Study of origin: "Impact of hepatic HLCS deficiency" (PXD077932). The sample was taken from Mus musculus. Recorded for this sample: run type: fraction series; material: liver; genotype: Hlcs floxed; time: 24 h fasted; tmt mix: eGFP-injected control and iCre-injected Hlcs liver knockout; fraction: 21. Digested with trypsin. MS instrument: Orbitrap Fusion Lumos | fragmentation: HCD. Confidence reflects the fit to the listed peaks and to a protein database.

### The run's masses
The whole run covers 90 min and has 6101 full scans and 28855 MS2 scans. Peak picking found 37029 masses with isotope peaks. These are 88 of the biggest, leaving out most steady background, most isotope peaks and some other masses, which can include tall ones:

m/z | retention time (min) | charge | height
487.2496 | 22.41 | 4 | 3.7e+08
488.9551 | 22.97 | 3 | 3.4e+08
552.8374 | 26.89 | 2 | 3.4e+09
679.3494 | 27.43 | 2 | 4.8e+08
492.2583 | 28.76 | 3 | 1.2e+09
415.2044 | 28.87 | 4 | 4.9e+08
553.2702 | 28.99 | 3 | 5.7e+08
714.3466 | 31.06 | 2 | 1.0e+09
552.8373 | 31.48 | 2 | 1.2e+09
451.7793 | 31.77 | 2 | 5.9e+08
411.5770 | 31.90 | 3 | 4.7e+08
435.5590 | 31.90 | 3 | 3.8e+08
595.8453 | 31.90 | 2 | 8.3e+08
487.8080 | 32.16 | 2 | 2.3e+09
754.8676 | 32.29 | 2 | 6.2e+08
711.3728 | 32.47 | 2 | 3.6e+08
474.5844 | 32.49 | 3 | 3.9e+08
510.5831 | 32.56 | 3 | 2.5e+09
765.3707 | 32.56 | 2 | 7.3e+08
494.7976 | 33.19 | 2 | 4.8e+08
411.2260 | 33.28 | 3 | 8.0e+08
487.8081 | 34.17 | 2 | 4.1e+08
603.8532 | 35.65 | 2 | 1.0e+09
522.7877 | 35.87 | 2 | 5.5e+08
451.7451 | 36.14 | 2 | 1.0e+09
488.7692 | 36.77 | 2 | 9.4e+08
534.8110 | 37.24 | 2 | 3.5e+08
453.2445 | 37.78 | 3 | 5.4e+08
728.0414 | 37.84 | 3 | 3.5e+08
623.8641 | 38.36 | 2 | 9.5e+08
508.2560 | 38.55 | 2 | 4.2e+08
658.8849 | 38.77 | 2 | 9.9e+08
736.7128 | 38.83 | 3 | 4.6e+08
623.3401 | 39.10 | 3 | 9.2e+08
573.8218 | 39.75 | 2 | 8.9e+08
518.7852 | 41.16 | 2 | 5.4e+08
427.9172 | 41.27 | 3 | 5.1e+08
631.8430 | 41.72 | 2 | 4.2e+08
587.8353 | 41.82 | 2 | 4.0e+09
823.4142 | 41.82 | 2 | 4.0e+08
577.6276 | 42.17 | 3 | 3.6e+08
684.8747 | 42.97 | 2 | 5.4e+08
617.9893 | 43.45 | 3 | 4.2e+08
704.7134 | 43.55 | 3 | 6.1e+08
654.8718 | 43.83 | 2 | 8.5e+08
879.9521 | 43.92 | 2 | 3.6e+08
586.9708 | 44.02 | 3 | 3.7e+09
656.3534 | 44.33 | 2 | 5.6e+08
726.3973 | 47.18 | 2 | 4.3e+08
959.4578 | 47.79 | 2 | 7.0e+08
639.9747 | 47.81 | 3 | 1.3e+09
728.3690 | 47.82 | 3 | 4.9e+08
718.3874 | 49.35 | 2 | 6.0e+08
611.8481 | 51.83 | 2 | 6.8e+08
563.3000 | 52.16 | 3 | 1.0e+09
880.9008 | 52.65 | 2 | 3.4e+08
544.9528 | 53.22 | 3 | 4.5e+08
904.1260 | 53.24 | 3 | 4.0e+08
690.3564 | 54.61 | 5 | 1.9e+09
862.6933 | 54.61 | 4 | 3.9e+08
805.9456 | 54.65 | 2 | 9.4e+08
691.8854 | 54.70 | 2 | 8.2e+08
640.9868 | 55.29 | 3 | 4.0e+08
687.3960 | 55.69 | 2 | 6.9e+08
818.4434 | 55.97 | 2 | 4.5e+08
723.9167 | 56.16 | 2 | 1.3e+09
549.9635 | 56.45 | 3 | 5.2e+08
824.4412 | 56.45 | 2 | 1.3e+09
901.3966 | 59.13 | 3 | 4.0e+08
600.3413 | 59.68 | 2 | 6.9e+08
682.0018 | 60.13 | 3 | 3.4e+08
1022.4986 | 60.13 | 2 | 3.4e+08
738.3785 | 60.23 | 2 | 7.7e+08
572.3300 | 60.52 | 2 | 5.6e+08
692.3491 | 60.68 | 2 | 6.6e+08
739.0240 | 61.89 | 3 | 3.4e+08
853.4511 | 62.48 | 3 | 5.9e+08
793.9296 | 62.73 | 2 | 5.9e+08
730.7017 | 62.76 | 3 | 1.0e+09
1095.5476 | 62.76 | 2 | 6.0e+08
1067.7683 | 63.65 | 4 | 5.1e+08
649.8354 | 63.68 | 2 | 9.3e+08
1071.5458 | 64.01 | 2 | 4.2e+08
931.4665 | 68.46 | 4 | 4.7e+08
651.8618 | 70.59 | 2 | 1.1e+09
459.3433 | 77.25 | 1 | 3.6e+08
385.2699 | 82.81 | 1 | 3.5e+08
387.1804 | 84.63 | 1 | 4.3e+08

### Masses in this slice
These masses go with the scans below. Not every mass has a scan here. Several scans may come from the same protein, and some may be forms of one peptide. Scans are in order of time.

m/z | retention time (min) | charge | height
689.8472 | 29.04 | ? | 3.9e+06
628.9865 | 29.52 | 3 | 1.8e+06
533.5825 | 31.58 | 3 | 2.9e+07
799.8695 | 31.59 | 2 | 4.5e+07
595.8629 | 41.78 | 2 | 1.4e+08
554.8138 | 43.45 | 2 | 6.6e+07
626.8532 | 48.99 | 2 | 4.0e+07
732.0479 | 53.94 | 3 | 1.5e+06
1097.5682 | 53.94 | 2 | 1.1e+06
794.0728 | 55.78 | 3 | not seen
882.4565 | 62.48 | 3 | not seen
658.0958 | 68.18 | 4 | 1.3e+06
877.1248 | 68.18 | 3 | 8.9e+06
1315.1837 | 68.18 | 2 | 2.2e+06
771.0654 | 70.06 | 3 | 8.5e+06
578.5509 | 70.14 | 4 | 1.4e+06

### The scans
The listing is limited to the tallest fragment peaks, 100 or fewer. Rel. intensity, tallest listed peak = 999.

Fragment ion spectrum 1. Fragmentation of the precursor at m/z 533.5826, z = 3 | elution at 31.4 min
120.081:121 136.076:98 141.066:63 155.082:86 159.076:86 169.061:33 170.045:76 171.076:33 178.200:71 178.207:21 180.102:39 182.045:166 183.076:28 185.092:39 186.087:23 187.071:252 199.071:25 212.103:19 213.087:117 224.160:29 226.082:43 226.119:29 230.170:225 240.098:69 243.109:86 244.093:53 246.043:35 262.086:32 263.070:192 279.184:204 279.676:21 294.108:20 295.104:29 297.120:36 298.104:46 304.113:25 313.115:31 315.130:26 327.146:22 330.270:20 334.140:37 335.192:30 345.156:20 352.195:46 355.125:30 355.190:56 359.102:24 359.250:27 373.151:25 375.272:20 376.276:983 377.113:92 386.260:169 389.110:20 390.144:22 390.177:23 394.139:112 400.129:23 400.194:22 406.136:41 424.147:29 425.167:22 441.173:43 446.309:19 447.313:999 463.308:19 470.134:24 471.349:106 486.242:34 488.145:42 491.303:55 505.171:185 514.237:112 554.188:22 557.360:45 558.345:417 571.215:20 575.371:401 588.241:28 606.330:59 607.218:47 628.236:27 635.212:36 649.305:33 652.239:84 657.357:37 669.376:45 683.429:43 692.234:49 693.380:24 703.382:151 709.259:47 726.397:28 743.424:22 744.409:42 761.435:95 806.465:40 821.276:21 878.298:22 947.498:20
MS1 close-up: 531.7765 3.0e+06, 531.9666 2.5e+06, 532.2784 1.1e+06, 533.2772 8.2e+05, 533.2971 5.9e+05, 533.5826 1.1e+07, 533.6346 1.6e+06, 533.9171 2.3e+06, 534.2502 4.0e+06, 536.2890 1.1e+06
Annotated peaks:
| m/z | ion |
|---|---|
| 376.276 | y1 +K[+229.1629] |
| 447.313 | y2 +A |
| 224.160 | y2 2+ |
| 575.371 | y3 +Q |
| 761.435 | y5 +GE |
| 947.498 | y7 +GE |
| 263.070 | b2 +DM[+15.9949] |
| 377.113 | b3 +N |
| 505.171 | b4 +Q |
| 652.239 | b5 +F |
| 709.259 | b6 +G |
| 359.250 | y1-NH3 |
| 557.360 | y3-H2O |
| 558.345 | y3-NH3 |
| 279.676 | y3-NH3 2+ |
| 743.424 | y5-H2O |
| 744.409 | y5-NH3 |
| 199.071 | b2-CH4SO |
| 313.115 | b3-CH4SO |
| 359.102 | b3-H2O |
| 441.173 | b4-CH4SO |
| 488.145 | b4-NH3 |
| 588.241 | b5-CH4SO |
| 635.212 | b5-NH3 |
| 692.234 | b6-NH3 |
| 821.276 | b7-NH3 |
| 878.298 | b8-NH3 |
| 159.076 | internal GE-CO |
| 169.061 | internal GE-H2O |
| 187.071 | internal GE |
| 226.082 | internal GEG-H2O |
| 243.109 | internal NQ |
| 244.093 | internal GEG |
| 262.086 | internal M[+15.9949]N |
| 297.120 | internal GEQ-H2O |
| 315.130 | internal GEQ |
| 334.140 | internal FGE |
| 390.144 | internal M[+15.9949]NQ |
| 390.177 | internal NQF |
| 120.081 | Imm-F |
| 230.170 | tag ion |
ID: DM[+15.9949]NQFGEGEQAK[+229.1629], confident
Protein: Vigilin (Hdlbp, Q8VDJ3)

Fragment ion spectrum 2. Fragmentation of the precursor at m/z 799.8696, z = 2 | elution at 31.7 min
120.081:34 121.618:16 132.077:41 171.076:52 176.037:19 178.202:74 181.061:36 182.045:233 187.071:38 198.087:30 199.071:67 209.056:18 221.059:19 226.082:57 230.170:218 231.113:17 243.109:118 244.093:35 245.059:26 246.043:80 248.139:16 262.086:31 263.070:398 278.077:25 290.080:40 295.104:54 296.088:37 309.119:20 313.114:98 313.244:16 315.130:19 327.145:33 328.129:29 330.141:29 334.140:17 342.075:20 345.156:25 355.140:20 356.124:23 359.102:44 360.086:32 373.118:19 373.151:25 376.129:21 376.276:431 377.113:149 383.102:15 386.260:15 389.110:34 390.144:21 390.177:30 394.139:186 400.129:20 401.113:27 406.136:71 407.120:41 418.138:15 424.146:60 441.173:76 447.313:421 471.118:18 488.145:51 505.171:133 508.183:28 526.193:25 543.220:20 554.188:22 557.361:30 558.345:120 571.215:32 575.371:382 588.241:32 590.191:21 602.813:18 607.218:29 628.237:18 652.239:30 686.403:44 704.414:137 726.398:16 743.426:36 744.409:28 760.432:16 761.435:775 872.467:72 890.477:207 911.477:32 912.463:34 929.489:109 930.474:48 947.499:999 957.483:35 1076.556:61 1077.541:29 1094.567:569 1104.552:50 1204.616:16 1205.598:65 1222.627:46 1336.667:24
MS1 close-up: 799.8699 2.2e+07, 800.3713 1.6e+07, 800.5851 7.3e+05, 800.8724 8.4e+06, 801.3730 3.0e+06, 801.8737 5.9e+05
Same neutral mass as scan 1, in a different charge state and at about the same time. Recurring here: scan 1's b3, b4, b5, y1, y2, y3, y5 and y7.
Annotated peaks:
| m/z | ion |
|---|---|
| 376.276 | y1 +K[+229.1629] |
| 447.313 | y2 +A |
| 575.371 | y3 +Q |
| 704.414 | y4 +E |
| 761.435 | y5 +G |
| 890.477 | y6 +E |
| 947.499 | y7 +G |
| 1094.567 | y8 +F |
| 1222.627 | y9 +Q |
| 1336.667 | y10 +N |
| 263.070 | b2 +DM[+15.9949] |
| 377.113 | b3 +N |
| 505.171 | b4 +Q |
| 652.239 | b5 +F |
| 557.361 | y3-H2O |
| 558.345 | y3-NH3 |
| 686.403 | y4-H2O |
| 743.426 | y5-H2O |
| 744.409 | y5-NH3 |
| 872.467 | y6-H2O |
| 929.489 | y7-H2O |
| 930.474 | y7-NH3 |
| 1076.556 | y8-H2O |
| 1077.541 | y8-NH3 |
| 1204.616 | y9-H2O |
| 1205.598 | y9-NH3 |
| 602.813 | y9-H2O 2+ |
| 199.071 | b2-CH4SO |
| 245.059 | b2-H2O |
| 313.114 | b3-CH4SO |
| 359.102 | b3-H2O |
| 360.086 | b3-NH3 |
| 441.173 | b4-CH4SO |
| 488.145 | b4-NH3 |
| 588.241 | b5-CH4SO |
| 187.071 | internal GE |
| 226.082 | internal GEG-H2O |
| 243.109 | internal NQ |
| 244.093 | internal GEG |
| 262.086 | internal M[+15.9949]N |
| 315.130 | internal GEQ |
| 334.140 | internal FGE |
| 390.144 | internal M[+15.9949]NQ |
| 390.177 | internal NQF |
| 120.081 | Imm-F |
| 230.170 | tag ion |
ID: DM[+15.9949]NQFGEGEQAK[+229.1629], confident
Protein: Vigilin (Hdlbp, Q8VDJ3)

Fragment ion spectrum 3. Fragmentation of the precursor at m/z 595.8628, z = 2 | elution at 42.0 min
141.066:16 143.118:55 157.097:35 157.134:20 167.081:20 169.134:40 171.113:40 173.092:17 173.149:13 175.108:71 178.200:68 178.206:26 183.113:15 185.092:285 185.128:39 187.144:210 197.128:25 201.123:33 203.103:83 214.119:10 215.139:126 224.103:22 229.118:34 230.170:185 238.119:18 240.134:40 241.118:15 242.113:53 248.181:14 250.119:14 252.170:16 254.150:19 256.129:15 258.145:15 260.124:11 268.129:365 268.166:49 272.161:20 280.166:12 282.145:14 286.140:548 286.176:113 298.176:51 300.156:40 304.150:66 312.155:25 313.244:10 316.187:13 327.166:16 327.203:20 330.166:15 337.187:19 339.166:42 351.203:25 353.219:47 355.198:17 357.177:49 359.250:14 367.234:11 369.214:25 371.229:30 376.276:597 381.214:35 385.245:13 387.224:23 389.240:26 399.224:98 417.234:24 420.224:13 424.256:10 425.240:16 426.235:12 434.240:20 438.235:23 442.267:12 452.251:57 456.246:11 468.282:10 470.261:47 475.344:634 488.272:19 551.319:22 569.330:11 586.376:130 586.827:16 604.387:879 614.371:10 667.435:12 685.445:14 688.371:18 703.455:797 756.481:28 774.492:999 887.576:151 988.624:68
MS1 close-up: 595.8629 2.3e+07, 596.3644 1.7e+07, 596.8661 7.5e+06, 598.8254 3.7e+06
Annotated peaks:
| m/z | ion |
|---|---|
| 376.276 | y1 +K[+229.1629] |
| 475.344 | y2 +V |
| 604.387 | y3 +E |
| 703.455 | y4 +V |
| 774.492 | y5 +A |
| 887.576 | y6 +I |
| 988.624 | y7 +T |
| 203.103 | b2 +TT |
| 304.150 | b3 +T |
| 417.234 | b4 +I |
| 488.272 | b5 +A |
| 359.250 | y1-NH3 |
| 586.376 | y3-H2O |
| 685.445 | y4-H2O |
| 756.481 | y5-H2O |
| 185.092 | b2-H2O |
| 286.140 | b3-H2O |
| 399.224 | b4-H2O |
| 470.261 | b5-H2O |
| 569.330 | b6-H2O |
| 175.108 | a2 |
| 389.240 | a4 |
| 143.118 | internal AV-CO |
| 157.134 | internal IA-CO |
| 171.113 | internal AV |
| 185.128 | internal IA |
| 187.144 | internal TI-CO |
| 197.128 | internal TI-H2O |
| 201.123 | internal VE-CO |
| 215.139 | internal TI |
| 229.118 | internal VE |
| 268.166 | internal TIA-H2O |
| 282.145 | internal AVE-H2O |
| 286.176 | internal TIA |
| 298.176 | internal TTI-H2O |
| 300.156 | internal AVE |
| 316.187 | internal TTI |
| 385.245 | internal TIAV |
| 387.224 | internal TTIA |
| 230.170 | tag ion |
ID: TTTIAVEVK[+229.1629], confident
Protein: Vigilin (Hdlbp, Q8VDJ3)

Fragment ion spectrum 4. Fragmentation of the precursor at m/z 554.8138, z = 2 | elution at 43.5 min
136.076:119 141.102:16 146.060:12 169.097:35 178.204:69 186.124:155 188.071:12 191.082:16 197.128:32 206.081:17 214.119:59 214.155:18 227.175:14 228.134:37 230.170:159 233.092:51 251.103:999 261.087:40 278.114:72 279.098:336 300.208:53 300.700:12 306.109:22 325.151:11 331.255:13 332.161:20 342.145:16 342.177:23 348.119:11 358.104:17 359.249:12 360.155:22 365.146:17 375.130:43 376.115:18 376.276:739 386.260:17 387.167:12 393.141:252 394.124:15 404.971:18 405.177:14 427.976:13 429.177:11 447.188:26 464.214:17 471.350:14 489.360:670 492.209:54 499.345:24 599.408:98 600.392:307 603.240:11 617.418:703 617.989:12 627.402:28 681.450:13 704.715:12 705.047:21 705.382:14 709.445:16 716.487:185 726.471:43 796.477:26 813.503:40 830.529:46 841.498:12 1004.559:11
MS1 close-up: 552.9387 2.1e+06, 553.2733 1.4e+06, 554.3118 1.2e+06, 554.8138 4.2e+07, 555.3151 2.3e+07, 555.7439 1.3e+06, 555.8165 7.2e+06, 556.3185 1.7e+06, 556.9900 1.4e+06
Annotated peaks:
| m/z | ion |
|---|---|
| 376.276 | y1 +K[+229.1629] |
| 489.360 | y2 +I |
| 617.418 | y3 +Q |
| 716.487 | y4 +V |
| 830.529 | y5 +N |
| 279.098 | b2 +DY |
| 393.141 | b3 +N |
| 492.209 | b4 +V |
| 359.249 | y1-NH3 |
| 471.350 | y2-H2O |
| 599.408 | y3-H2O |
| 600.392 | y3-NH3 |
| 813.503 | y5-NH3 |
| 261.087 | b2-H2O |
| 375.130 | b3-H2O |
| 376.115 | b3-NH3 |
| 603.240 | b5-NH3 |
| 251.103 | a2 |
| 365.146 | a3 |
| 464.214 | a4 |
| 186.124 | internal NV-CO |
| 214.119 | internal NV |
| 228.134 | internal VQ |
| 278.114 | internal YN |
| 342.177 | internal NVQ |
| 136.076 | Imm-Y |
| 230.170 | tag ion |
ID: DYNVQIK[+229.1629], confident
Protein: Vigilin (Hdlbp, Q8VDJ3)

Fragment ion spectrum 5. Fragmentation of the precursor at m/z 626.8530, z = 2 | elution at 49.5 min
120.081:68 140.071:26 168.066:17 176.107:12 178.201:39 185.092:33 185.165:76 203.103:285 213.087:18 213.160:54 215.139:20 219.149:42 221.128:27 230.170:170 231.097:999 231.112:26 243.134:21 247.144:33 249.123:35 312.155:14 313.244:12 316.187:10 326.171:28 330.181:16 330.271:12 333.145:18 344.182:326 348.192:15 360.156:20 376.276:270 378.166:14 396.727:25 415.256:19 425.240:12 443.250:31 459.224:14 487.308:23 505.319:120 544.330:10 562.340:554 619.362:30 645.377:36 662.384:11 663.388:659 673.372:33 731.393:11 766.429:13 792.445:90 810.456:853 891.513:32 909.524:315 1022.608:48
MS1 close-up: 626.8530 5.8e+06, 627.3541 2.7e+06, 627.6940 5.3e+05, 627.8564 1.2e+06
Annotated peaks:
| m/z | ion |
|---|---|
| 376.276 | y1 +K[+229.1629] |
| 505.319 | y2 +E |
| 562.340 | y3 +G |
| 663.388 | y4 +T |
| 810.456 | y5 +F |
| 909.524 | y6 +V |
| 1022.608 | y7 +I |
| 231.097 | b2 +TE |
| 344.182 | b3 +I |
| 443.250 | b4 +V |
| 487.308 | y2-H2O |
| 544.330 | y3-H2O |
| 645.377 | y4-H2O |
| 792.445 | y5-H2O |
| 396.727 | y5-H2O 2+ |
| 891.513 | y6-H2O |
| 213.087 | b2-H2O |
| 326.171 | b3-H2O |
| 425.240 | b4-H2O |
| 203.103 | a2 |
| 316.187 | a3 |
| 415.256 | a4 |
| 185.165 | internal IV-CO |
| 213.160 | internal IV |
| 215.139 | internal EI-CO |
| 219.149 | internal VF-CO |
| 221.128 | internal FT-CO |
| 231.112 | internal FT-H2O |
| 243.134 | internal EI |
| 247.144 | internal VF |
| 249.123 | internal FT |
| 330.181 | internal VFT-H2O |
| 348.192 | internal VFT |
| 120.081 | Imm-F |
| 230.170 | tag ion |
ID: TEIVFTGEK[+229.1629], confident
Protein: Vigilin (Hdlbp, Q8VDJ3)

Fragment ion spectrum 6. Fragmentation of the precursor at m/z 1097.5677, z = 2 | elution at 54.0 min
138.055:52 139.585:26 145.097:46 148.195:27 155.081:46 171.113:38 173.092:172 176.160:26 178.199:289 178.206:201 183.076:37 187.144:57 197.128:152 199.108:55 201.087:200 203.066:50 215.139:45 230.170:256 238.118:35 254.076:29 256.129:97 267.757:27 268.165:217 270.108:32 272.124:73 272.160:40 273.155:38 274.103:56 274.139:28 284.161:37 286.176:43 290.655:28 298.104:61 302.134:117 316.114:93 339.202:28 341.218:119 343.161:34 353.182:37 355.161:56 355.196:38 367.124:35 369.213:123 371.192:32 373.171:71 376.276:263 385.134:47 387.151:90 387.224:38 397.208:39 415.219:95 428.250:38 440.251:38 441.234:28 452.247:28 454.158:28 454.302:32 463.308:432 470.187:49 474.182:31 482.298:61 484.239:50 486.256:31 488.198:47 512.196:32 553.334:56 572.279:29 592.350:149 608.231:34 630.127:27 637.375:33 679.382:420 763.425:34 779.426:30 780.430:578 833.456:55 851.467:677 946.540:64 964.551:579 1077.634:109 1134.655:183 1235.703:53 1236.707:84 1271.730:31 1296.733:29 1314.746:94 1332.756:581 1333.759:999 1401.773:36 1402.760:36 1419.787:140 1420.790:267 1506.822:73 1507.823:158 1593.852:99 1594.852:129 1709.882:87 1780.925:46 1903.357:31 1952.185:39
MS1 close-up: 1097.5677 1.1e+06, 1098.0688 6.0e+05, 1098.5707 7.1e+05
Annotated peaks:
| m/z | ion |
|---|---|
| 376.276 | y1 +K[+229.1629] |
| 463.308 | y2 +S |
| 592.350 | y3 +E |
| 679.382 | y4 +S |
| 780.430 | y5 +T |
| 851.467 | y6 +A |
| 964.551 | y7 +L |
| 1077.634 | y8 +I |
| 1134.655 | y9 +G |
| 1235.703 | y10 +T |
| 1332.756 | y11 +P |
| 1419.787 | y12 +S |
| 1506.822 | y13 +S |
| 1593.852 | y14 +S |
| 215.139 | b2 +LT |
| 286.176 | b3 +A |
| 415.219 | b4 +E |
| 486.256 | b5 +A |
| 833.456 | y6-H2O |
| 946.540 | y7-H2O |
| 1314.746 | y11-H2O |
| 1401.773 | y12-H2O |
| 1402.760 | y12-NH3 |
| 197.128 | b2-H2O |
| 268.165 | b3-H2O |
| 397.208 | b4-H2O |
| 187.144 | a2 |
| 387.224 | a4 |
| 145.097 | internal TA-CO |
| 155.081 | internal TA-H2O |
| 171.113 | internal GI |
| 173.092 | internal TA |
| 183.076 | internal AE-H2O |
| 199.108 | internal PT |
| 201.087 | internal AE |
| 203.066 | internal DS |
| 238.118 | internal PTG-H2O |
| 256.129 | internal PTG |
| 272.124 | internal AEA |
| 272.160 | internal TGI |
| 274.103 | internal ADS |
| 298.104 | internal EAD-H2O |
| 302.134 | internal TAE |
| 316.114 | internal EAD |
| 343.161 | internal SPTG |
| 369.213 | internal PTGI |
| 373.171 | internal TAEA |
| 387.151 | internal AEAD |
| 482.298 | internal PTGIL |
| 553.334 | internal PTGILA |
| 230.170 | tag ion |
| 1594.852 | y14 M+1 |
ID: LTAEADSSSPTGILATSESK[+229.1629], confident
Protein: Shootin-1 (Shtn1, Q8K2Q9)

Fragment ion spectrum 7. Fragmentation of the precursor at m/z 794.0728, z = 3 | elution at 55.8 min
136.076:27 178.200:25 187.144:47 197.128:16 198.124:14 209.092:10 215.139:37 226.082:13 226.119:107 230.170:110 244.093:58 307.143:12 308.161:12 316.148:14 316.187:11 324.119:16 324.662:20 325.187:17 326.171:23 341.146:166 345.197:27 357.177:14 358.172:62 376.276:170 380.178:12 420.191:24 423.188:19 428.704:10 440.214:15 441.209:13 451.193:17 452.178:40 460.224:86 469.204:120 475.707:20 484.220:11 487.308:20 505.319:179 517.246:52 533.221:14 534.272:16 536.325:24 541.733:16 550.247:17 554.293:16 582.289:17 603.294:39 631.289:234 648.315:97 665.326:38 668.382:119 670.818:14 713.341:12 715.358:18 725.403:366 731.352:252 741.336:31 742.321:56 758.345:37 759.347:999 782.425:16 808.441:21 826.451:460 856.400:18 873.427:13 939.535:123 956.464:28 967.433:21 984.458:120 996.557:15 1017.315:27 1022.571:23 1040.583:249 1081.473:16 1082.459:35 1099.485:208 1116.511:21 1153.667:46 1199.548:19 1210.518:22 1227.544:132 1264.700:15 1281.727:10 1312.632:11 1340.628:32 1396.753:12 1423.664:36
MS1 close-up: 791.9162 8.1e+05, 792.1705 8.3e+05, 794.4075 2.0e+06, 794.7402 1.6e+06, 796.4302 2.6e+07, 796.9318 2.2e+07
Annotated peaks:
| m/z | ion |
|---|---|
| 376.276 | y1 +K[+229.1629] |
| 505.319 | y2 +E |
| 668.382 | y3 +Y |
| 725.403 | y4 +G |
| 826.451 | y5 +T |
| 939.535 | y6 +I |
| 1040.583 | y7 +T |
| 1153.667 | y8 +I |
| 1281.727 | y9 +Q |
| 1396.753 | y10 +D |
| 345.197 | b1 +[+229.1629]-D |
| 460.224 | b2 +D |
| 517.246 | b3 +G |
| 631.289 | b4 +N |
| 759.347 | b5 +Q |
| 856.400 | b6 +P |
| 984.458 | b7 +Q |
| 1099.485 | b8 +D |
| 1227.544 | b9 +Q |
| 1340.628 | b10 +I |
| 487.308 | y2-H2O |
| 808.441 | y5-H2O |
| 1022.571 | y7-H2O |
| 1264.700 | y9-NH3 |
| 741.336 | b5-H2O |
| 742.321 | b5-NH3 |
| 967.433 | b7-NH3 |
| 1081.473 | b8-H2O |
| 1082.459 | b8-NH3 |
| 1210.518 | b9-NH3 |
| 1423.664 | b11-H2O |
| 603.294 | a4 |
| 731.352 | a5 |
| 956.464 | a7 |
| 1199.548 | a9 |
| 1312.632 | a10 |
| 187.144 | internal IT-CO |
| 197.128 | internal IT-H2O |
| 198.124 | internal QP-CO |
| 215.139 | internal IT |
| 226.119 | internal QP |
| 244.093 | internal QD |
| 316.187 | internal TIT |
| 341.146 | internal PQD |
| 357.177 | internal DQI |
| 469.204 | internal QPQD |
| 582.289 | internal PQDQI |
| 136.076 | Imm-Y |
| 230.170 | tag ion |
ID: [+229.1629]-DDGNQPQDQITITGYEK[+229.1629], confident
Protein: Vigilin (Hdlbp, Q8VDJ3)

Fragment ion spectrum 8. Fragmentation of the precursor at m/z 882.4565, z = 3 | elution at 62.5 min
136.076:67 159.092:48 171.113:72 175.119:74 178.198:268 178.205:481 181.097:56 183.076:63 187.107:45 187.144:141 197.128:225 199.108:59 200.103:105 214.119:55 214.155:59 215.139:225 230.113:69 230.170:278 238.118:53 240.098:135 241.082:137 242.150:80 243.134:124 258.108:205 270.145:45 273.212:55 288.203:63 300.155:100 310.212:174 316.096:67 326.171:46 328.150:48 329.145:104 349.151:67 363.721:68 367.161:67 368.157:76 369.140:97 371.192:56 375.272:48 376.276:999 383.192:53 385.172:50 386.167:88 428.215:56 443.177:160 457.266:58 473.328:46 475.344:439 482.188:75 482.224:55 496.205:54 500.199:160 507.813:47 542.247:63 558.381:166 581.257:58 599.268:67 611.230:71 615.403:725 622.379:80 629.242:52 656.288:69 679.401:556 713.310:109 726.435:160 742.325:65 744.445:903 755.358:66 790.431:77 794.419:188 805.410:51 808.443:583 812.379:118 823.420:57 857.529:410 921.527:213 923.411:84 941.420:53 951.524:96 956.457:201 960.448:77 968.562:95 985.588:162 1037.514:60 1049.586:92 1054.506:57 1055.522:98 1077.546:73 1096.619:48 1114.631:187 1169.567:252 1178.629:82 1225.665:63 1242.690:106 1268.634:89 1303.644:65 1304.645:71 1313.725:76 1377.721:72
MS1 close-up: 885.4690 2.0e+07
Annotated peaks:
| m/z | ion |
|---|---|
| 376.276 | y1 +K[+229.1629] |
| 475.344 | y2 +V |
| 622.379 | y3 +M[+15.9949] |
| 679.401 | y4 +G |
| 808.443 | y5 +E |
| 921.527 | y6 +I |
| 1049.586 | y7 +Q |
| 1178.629 | y8 +E |
| 1377.721 | y10 +AQ |
| 215.139 | b2 +IT |
| 457.266 | b4 +LE |
| 956.457 | b9 |
| 1055.522 | b10 +V |
| 1169.567 | b11 +N |
| 1268.634 | b12 +V |
| 558.381 | y3-CH4SO |
| 615.403 | y4-CH4SO |
| 744.445 | y5-CH4SO |
| 790.431 | y5-H2O |
| 857.529 | y6-CH4SO |
| 985.588 | y7-CH4SO |
| 1114.631 | y8-CH4SO |
| 1242.690 | y9-CH4SO |
| 1313.725 | y10-CH4SO |
| 197.128 | b2-H2O |
| 310.212 | b3-H2O |
| 823.420 | b8-H2O |
| 1037.514 | b10-H2O |
| 187.144 | a2 |
| 300.155 | internal LEG |
| 328.150 | internal PTE |
| 329.145 | internal DVN |
| 368.157 | internal QEQ-H2O |
| 371.192 | internal EQI |
| 385.172 | internal EGPT |
| 386.167 | internal QEQ |
| 428.215 | internal DVNV |
| 443.177 | internal PTED |
| 542.247 | internal PTEDV |
| 656.288 | internal PTEDVN |
| 230.170 | tag ion |
ID: ITLEGPTEDVNVAQEQIEGM[+15.9949]VK[+229.1629], confident
Protein: Vigilin (Hdlbp, Q8VDJ3)

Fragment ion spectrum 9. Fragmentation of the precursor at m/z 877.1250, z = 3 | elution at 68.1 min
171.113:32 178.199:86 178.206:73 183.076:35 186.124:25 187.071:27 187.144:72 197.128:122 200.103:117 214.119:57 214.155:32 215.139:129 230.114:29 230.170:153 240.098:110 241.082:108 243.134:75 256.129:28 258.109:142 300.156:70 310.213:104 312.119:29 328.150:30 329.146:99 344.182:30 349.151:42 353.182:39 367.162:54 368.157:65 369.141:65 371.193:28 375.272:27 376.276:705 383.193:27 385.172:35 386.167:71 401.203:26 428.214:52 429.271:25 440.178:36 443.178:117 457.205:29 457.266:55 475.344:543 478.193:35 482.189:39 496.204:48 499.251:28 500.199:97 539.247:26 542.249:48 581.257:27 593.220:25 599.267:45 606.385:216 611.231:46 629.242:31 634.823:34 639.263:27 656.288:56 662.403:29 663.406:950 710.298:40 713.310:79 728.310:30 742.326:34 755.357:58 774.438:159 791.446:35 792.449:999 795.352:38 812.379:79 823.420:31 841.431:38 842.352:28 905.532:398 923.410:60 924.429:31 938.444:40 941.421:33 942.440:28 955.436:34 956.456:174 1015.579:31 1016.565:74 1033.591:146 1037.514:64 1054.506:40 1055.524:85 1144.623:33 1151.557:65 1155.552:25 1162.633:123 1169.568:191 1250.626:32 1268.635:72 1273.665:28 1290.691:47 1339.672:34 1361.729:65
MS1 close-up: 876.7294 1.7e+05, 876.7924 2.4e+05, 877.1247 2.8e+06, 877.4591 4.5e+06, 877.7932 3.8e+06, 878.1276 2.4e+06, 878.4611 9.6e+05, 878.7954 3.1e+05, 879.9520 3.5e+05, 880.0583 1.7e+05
Relative to scan 8, this peptide measures about 15.99 Da lighter. Shared peaks include scan 8's b2, b4, b9, b10, b11, b12, y1 and y2. Moved by the same mass: scan 8's y3 to 606.385, y4 to 663.406, y5 to 792.449, y6 to 905.532, y7 to 1033.591.
Annotated peaks:
| m/z | ion |
|---|---|
| 376.276 | y1 +K[+229.1629] |
| 475.344 | y2 +V |
| 606.385 | y3 +M |
| 663.406 | y4 +G |
| 792.449 | y5 +E |
| 905.532 | y6 +I |
| 1033.591 | y7 +Q |
| 1162.633 | y8 +E |
| 1290.691 | y9 +Q |
| 1361.729 | y10 +A |
| 215.139 | b2 +IT |
| 457.266 | b4 +LE |
| 841.431 | b8 |
| 956.456 | b9 +D |
| 1055.524 | b10 +V |
| 1169.568 | b11 +N |
| 1268.635 | b12 +V |
| 1339.672 | b13 +A |
| 774.438 | y5-H2O |
| 1015.579 | y7-H2O |
| 1016.565 | y7-NH3 |
| 1144.623 | y8-H2O |
| 1273.665 | y9-NH3 |
| 197.128 | b2-H2O |
| 310.213 | b3-H2O |
| 823.420 | b8-H2O |
| 938.444 | b9-H2O |
| 1037.514 | b10-H2O |
| 1250.626 | b12-H2O |
| 187.144 | a2 |
| 429.271 | a4 |
| 171.113 | internal VA |
| 186.124 | internal VN-CO |
| 187.071 | internal EG |
| 200.103 | internal AQ |
| 214.119 | internal VN |
| 230.114 | internal QE-CO |
| 240.098 | internal QE-H2O |
| 243.134 | internal LE |
| 256.129 | internal GPT |
| 258.109 | internal QE |
| 300.156 | internal LEG |
| 328.150 | internal PTE |
| 329.146 | internal DVN |
| 344.182 | internal TLE |
| 353.182 | internal EQI-H2O |
| 368.157 | internal QEQ-H2O |
| 371.193 | internal EQI |
| 385.172 | internal EGPT |
| 386.167 | internal QEQ |
| 401.203 | internal TLEG |
| 428.214 | internal DVNV |
| 443.178 | internal PTED |
| 457.205 | internal AQEQ |
| 499.251 | internal QEQI |
| 542.249 | internal PTEDV |
| 656.288 | internal PTEDVN |
| 230.170 | tag ion |
ID: ITLEGPTEDVNVAQEQIEGMVK[+229.1629], confident
Protein: Vigilin (Hdlbp, Q8VDJ3)

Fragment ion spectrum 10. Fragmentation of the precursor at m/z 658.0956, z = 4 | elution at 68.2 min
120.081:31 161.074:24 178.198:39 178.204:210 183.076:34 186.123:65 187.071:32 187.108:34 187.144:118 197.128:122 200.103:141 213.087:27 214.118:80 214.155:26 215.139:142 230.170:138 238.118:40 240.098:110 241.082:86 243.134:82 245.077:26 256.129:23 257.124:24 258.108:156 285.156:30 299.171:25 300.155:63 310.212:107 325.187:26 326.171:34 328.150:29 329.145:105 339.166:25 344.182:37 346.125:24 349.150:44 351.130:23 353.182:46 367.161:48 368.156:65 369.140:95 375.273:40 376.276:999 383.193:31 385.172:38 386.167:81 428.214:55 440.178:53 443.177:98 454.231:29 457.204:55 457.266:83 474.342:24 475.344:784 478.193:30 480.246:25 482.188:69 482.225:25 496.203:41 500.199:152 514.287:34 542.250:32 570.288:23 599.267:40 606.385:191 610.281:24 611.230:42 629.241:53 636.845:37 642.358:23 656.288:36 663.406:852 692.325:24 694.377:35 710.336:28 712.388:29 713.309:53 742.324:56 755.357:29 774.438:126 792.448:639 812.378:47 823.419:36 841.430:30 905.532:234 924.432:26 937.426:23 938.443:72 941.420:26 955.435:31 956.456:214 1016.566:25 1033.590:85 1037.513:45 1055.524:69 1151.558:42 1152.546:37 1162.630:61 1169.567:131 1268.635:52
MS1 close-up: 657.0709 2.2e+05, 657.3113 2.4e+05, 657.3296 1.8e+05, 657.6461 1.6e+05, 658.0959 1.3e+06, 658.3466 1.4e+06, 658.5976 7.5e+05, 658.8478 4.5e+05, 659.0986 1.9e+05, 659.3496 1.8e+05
The same neutral mass as scan 9, in a different charge state and at about the same time. Shared peaks include scan 9's y1, y2, y3, y4, y5, y6, y7 and y8.
Annotated peaks:
| m/z | ion |
|---|---|
| 376.276 | y1 +K[+229.1629] |
| 475.344 | y2 +V |
| 606.385 | y3 +M |
| 663.406 | y4 +G |
| 792.448 | y5 +E |
| 905.532 | y6 +I |
| 1033.590 | y7 +Q |
| 1162.630 | y8 +E |
| 215.139 | b2 +IT |
| 457.266 | b4 +LE |
| 514.287 | b5 +G |
| 712.388 | b7 +PT |
| 841.430 | b8 +E |
| 956.456 | b9 +D |
| 1055.524 | b10 +V |
| 1169.567 | b11 +N |
| 1268.635 | b12 +V |
| 774.438 | y5-H2O |
| 1016.566 | y7-NH3 |
| 636.845 | y9-H2O 2+ |
| 197.128 | b2-H2O |
| 310.212 | b3-H2O |
| 694.377 | b7-H2O |
| 823.419 | b8-H2O |
| 938.443 | b9-H2O |
| 1037.513 | b10-H2O |
| 1152.546 | b11-NH3 |
| 187.144 | a2 |
| 186.123 | internal VN-CO |
| 187.071 | internal EG |
| 200.103 | internal AQ |
| 214.118 | internal VN |
| 238.118 | internal GPT-H2O |
| 240.098 | internal QE-H2O |
| 243.134 | internal LE |
| 245.077 | internal ED |
| 256.129 | internal GPT |
| 258.108 | internal QE |
| 285.156 | internal NVA |
| 299.171 | internal VAQ |
| 300.155 | internal LEG |
| 326.171 | internal TLE-H2O |
| 328.150 | internal PTE |
| 329.145 | internal DVN |
| 344.182 | internal TLE |
| 346.125 | internal TED |
| 368.156 | internal QEQ-H2O |
| 385.172 | internal EGPT |
| 386.167 | internal QEQ |
| 428.214 | internal DVNV |
| 443.177 | internal PTED |
| 457.204 | internal AQEQ |
| 656.288 | internal PTEDVN |
| 230.170 | tag ion |
ID: ITLEGPTEDVNVAQEQIEGMVK[+229.1629], confident
Protein: Vigilin (Hdlbp, Q8VDJ3)

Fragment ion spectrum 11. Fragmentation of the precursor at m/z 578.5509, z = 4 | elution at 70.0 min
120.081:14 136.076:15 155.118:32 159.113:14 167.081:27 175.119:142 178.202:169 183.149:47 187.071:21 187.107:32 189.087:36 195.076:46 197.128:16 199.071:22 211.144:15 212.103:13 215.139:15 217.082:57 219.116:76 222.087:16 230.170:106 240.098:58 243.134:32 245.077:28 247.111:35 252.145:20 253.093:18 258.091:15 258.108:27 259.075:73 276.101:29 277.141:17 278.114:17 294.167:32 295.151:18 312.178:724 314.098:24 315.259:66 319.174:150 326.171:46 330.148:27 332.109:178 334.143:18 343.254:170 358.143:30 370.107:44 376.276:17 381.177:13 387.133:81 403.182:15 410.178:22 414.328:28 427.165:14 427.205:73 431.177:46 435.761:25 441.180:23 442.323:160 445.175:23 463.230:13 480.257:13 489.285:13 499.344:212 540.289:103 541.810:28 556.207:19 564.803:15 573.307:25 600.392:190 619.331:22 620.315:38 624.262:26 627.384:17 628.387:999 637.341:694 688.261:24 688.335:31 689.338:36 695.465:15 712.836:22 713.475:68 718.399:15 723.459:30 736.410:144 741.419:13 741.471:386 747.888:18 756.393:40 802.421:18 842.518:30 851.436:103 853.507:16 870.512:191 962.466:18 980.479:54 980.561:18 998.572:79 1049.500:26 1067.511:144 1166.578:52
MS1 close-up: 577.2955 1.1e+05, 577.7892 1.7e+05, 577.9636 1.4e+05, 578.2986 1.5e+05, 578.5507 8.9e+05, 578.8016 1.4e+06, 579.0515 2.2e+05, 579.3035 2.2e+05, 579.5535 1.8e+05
Annotated peaks:
| m/z | ion |
|---|---|
| 175.119 | y1 +R |
| 312.178 | y2 +H |
| 427.205 | y3 +D |
| 540.289 | y4 +L |
| 637.341 | y5 +P |
| 319.174 | y5 2+ |
| 736.410 | y6 +V |
| 851.436 | y7 +D |
| 980.479 | y8 +E |
| 1067.511 | y9 +S |
| 1166.578 | y10 +V |
| 343.254 | b1 +[+229.1629]-I |
| 442.323 | b2 +V |
| 499.344 | b3 +G |
| 628.387 | b4 +E |
| 741.471 | b5 +L |
| 870.512 | b6 +E |
| 998.572 | b7 +Q |
| 294.167 | y2-H2O |
| 295.151 | y2-NH3 |
| 410.178 | y3-NH3 |
| 619.331 | y5-H2O |
| 620.315 | y5-NH3 |
| 718.399 | y6-H2O |
| 962.466 | y8-H2O |
| 1049.500 | y9-H2O |
| 723.459 | b5-H2O |
| 980.561 | b7-H2O |
| 315.259 | a1 |
| 414.328 | a2 |
| 600.392 | a4 |
| 713.475 | a5 |
| 842.518 | a6 |
| 159.113 | internal VS-CO |
| 183.149 | internal PL-CO |
| 187.071 | internal GE |
| 187.107 | internal VS |
| 189.087 | internal SE-CO |
| 197.128 | internal VP |
| 199.071 | internal SE-H2O |
| 211.144 | internal PL |
| 215.139 | internal EL-CO |
| 217.082 | internal SE |
| 219.116 | internal M[+15.9949]V-CO |
| 240.098 | internal EQ-H2O |
| 243.134 | internal EL |
| 245.077 | internal ED |
| 247.111 | internal M[+15.9949]V |
| 253.093 | internal DH |
| 258.108 | internal EQ |
| 276.101 | internal QM[+15.9949] |
| 314.098 | internal SED-H2O |
| 326.171 | internal PLD |
| 332.109 | internal SED |
| 334.143 | internal M[+15.9949]VS |
| 431.177 | internal VSED |
| 463.230 | internal PLDH |
| 230.170 | tag ion |
ID: [+229.1629]-IVGELEQM[+15.9949]VSEDVPLDHR, confident
Protein: Vigilin (Hdlbp, Q8VDJ3)

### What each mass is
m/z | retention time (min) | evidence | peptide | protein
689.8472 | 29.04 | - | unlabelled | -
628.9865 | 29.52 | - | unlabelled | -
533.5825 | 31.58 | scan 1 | DM[+15.9949]NQFGEGEQAK[+229.1629] | Hdlbp
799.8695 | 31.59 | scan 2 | DM[+15.9949]NQFGEGEQAK[+229.1629] | Hdlbp
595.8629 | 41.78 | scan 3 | TTTIAVEVK[+229.1629] | Hdlbp
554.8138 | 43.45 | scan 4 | DYNVQIK[+229.1629] | Hdlbp
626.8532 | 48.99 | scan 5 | TEIVFTGEK[+229.1629] | Hdlbp
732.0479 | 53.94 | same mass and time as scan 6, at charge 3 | LTAEADSSSPTGILATSESK[+229.1629] | Shtn1
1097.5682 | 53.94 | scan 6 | LTAEADSSSPTGILATSESK[+229.1629] | Shtn1
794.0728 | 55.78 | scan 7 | [+229.1629]-DDGNQPQDQITITGYEK[+229.1629] | Hdlbp
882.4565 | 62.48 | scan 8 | ITLEGPTEDVNVAQEQIEGM[+15.9949]VK[+229.1629] | Hdlbp
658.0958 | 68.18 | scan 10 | ITLEGPTEDVNVAQEQIEGMVK[+229.1629] | Hdlbp
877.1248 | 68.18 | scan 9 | ITLEGPTEDVNVAQEQIEGMVK[+229.1629] | Hdlbp
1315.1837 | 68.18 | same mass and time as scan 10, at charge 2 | ITLEGPTEDVNVAQEQIEGMVK[+229.1629] | Hdlbp
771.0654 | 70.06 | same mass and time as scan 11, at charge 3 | [+229.1629]-IVGELEQM[+15.9949]VSEDVPLDHR | Hdlbp
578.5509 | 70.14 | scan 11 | [+229.1629]-IVGELEQM[+15.9949]VSEDVPLDHR | Hdlbp

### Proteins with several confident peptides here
- Scans 1, 2, 3, 4, 5, 7, 8, 9, 10 and 11: 7 peptides of Vigilin (Hdlbp, Q8VDJ3). These scans cover residues 91-102, 266-274, 295-303, 408-429, 902-908, 1092-1108 and 1120-1137 of its 1268 residues.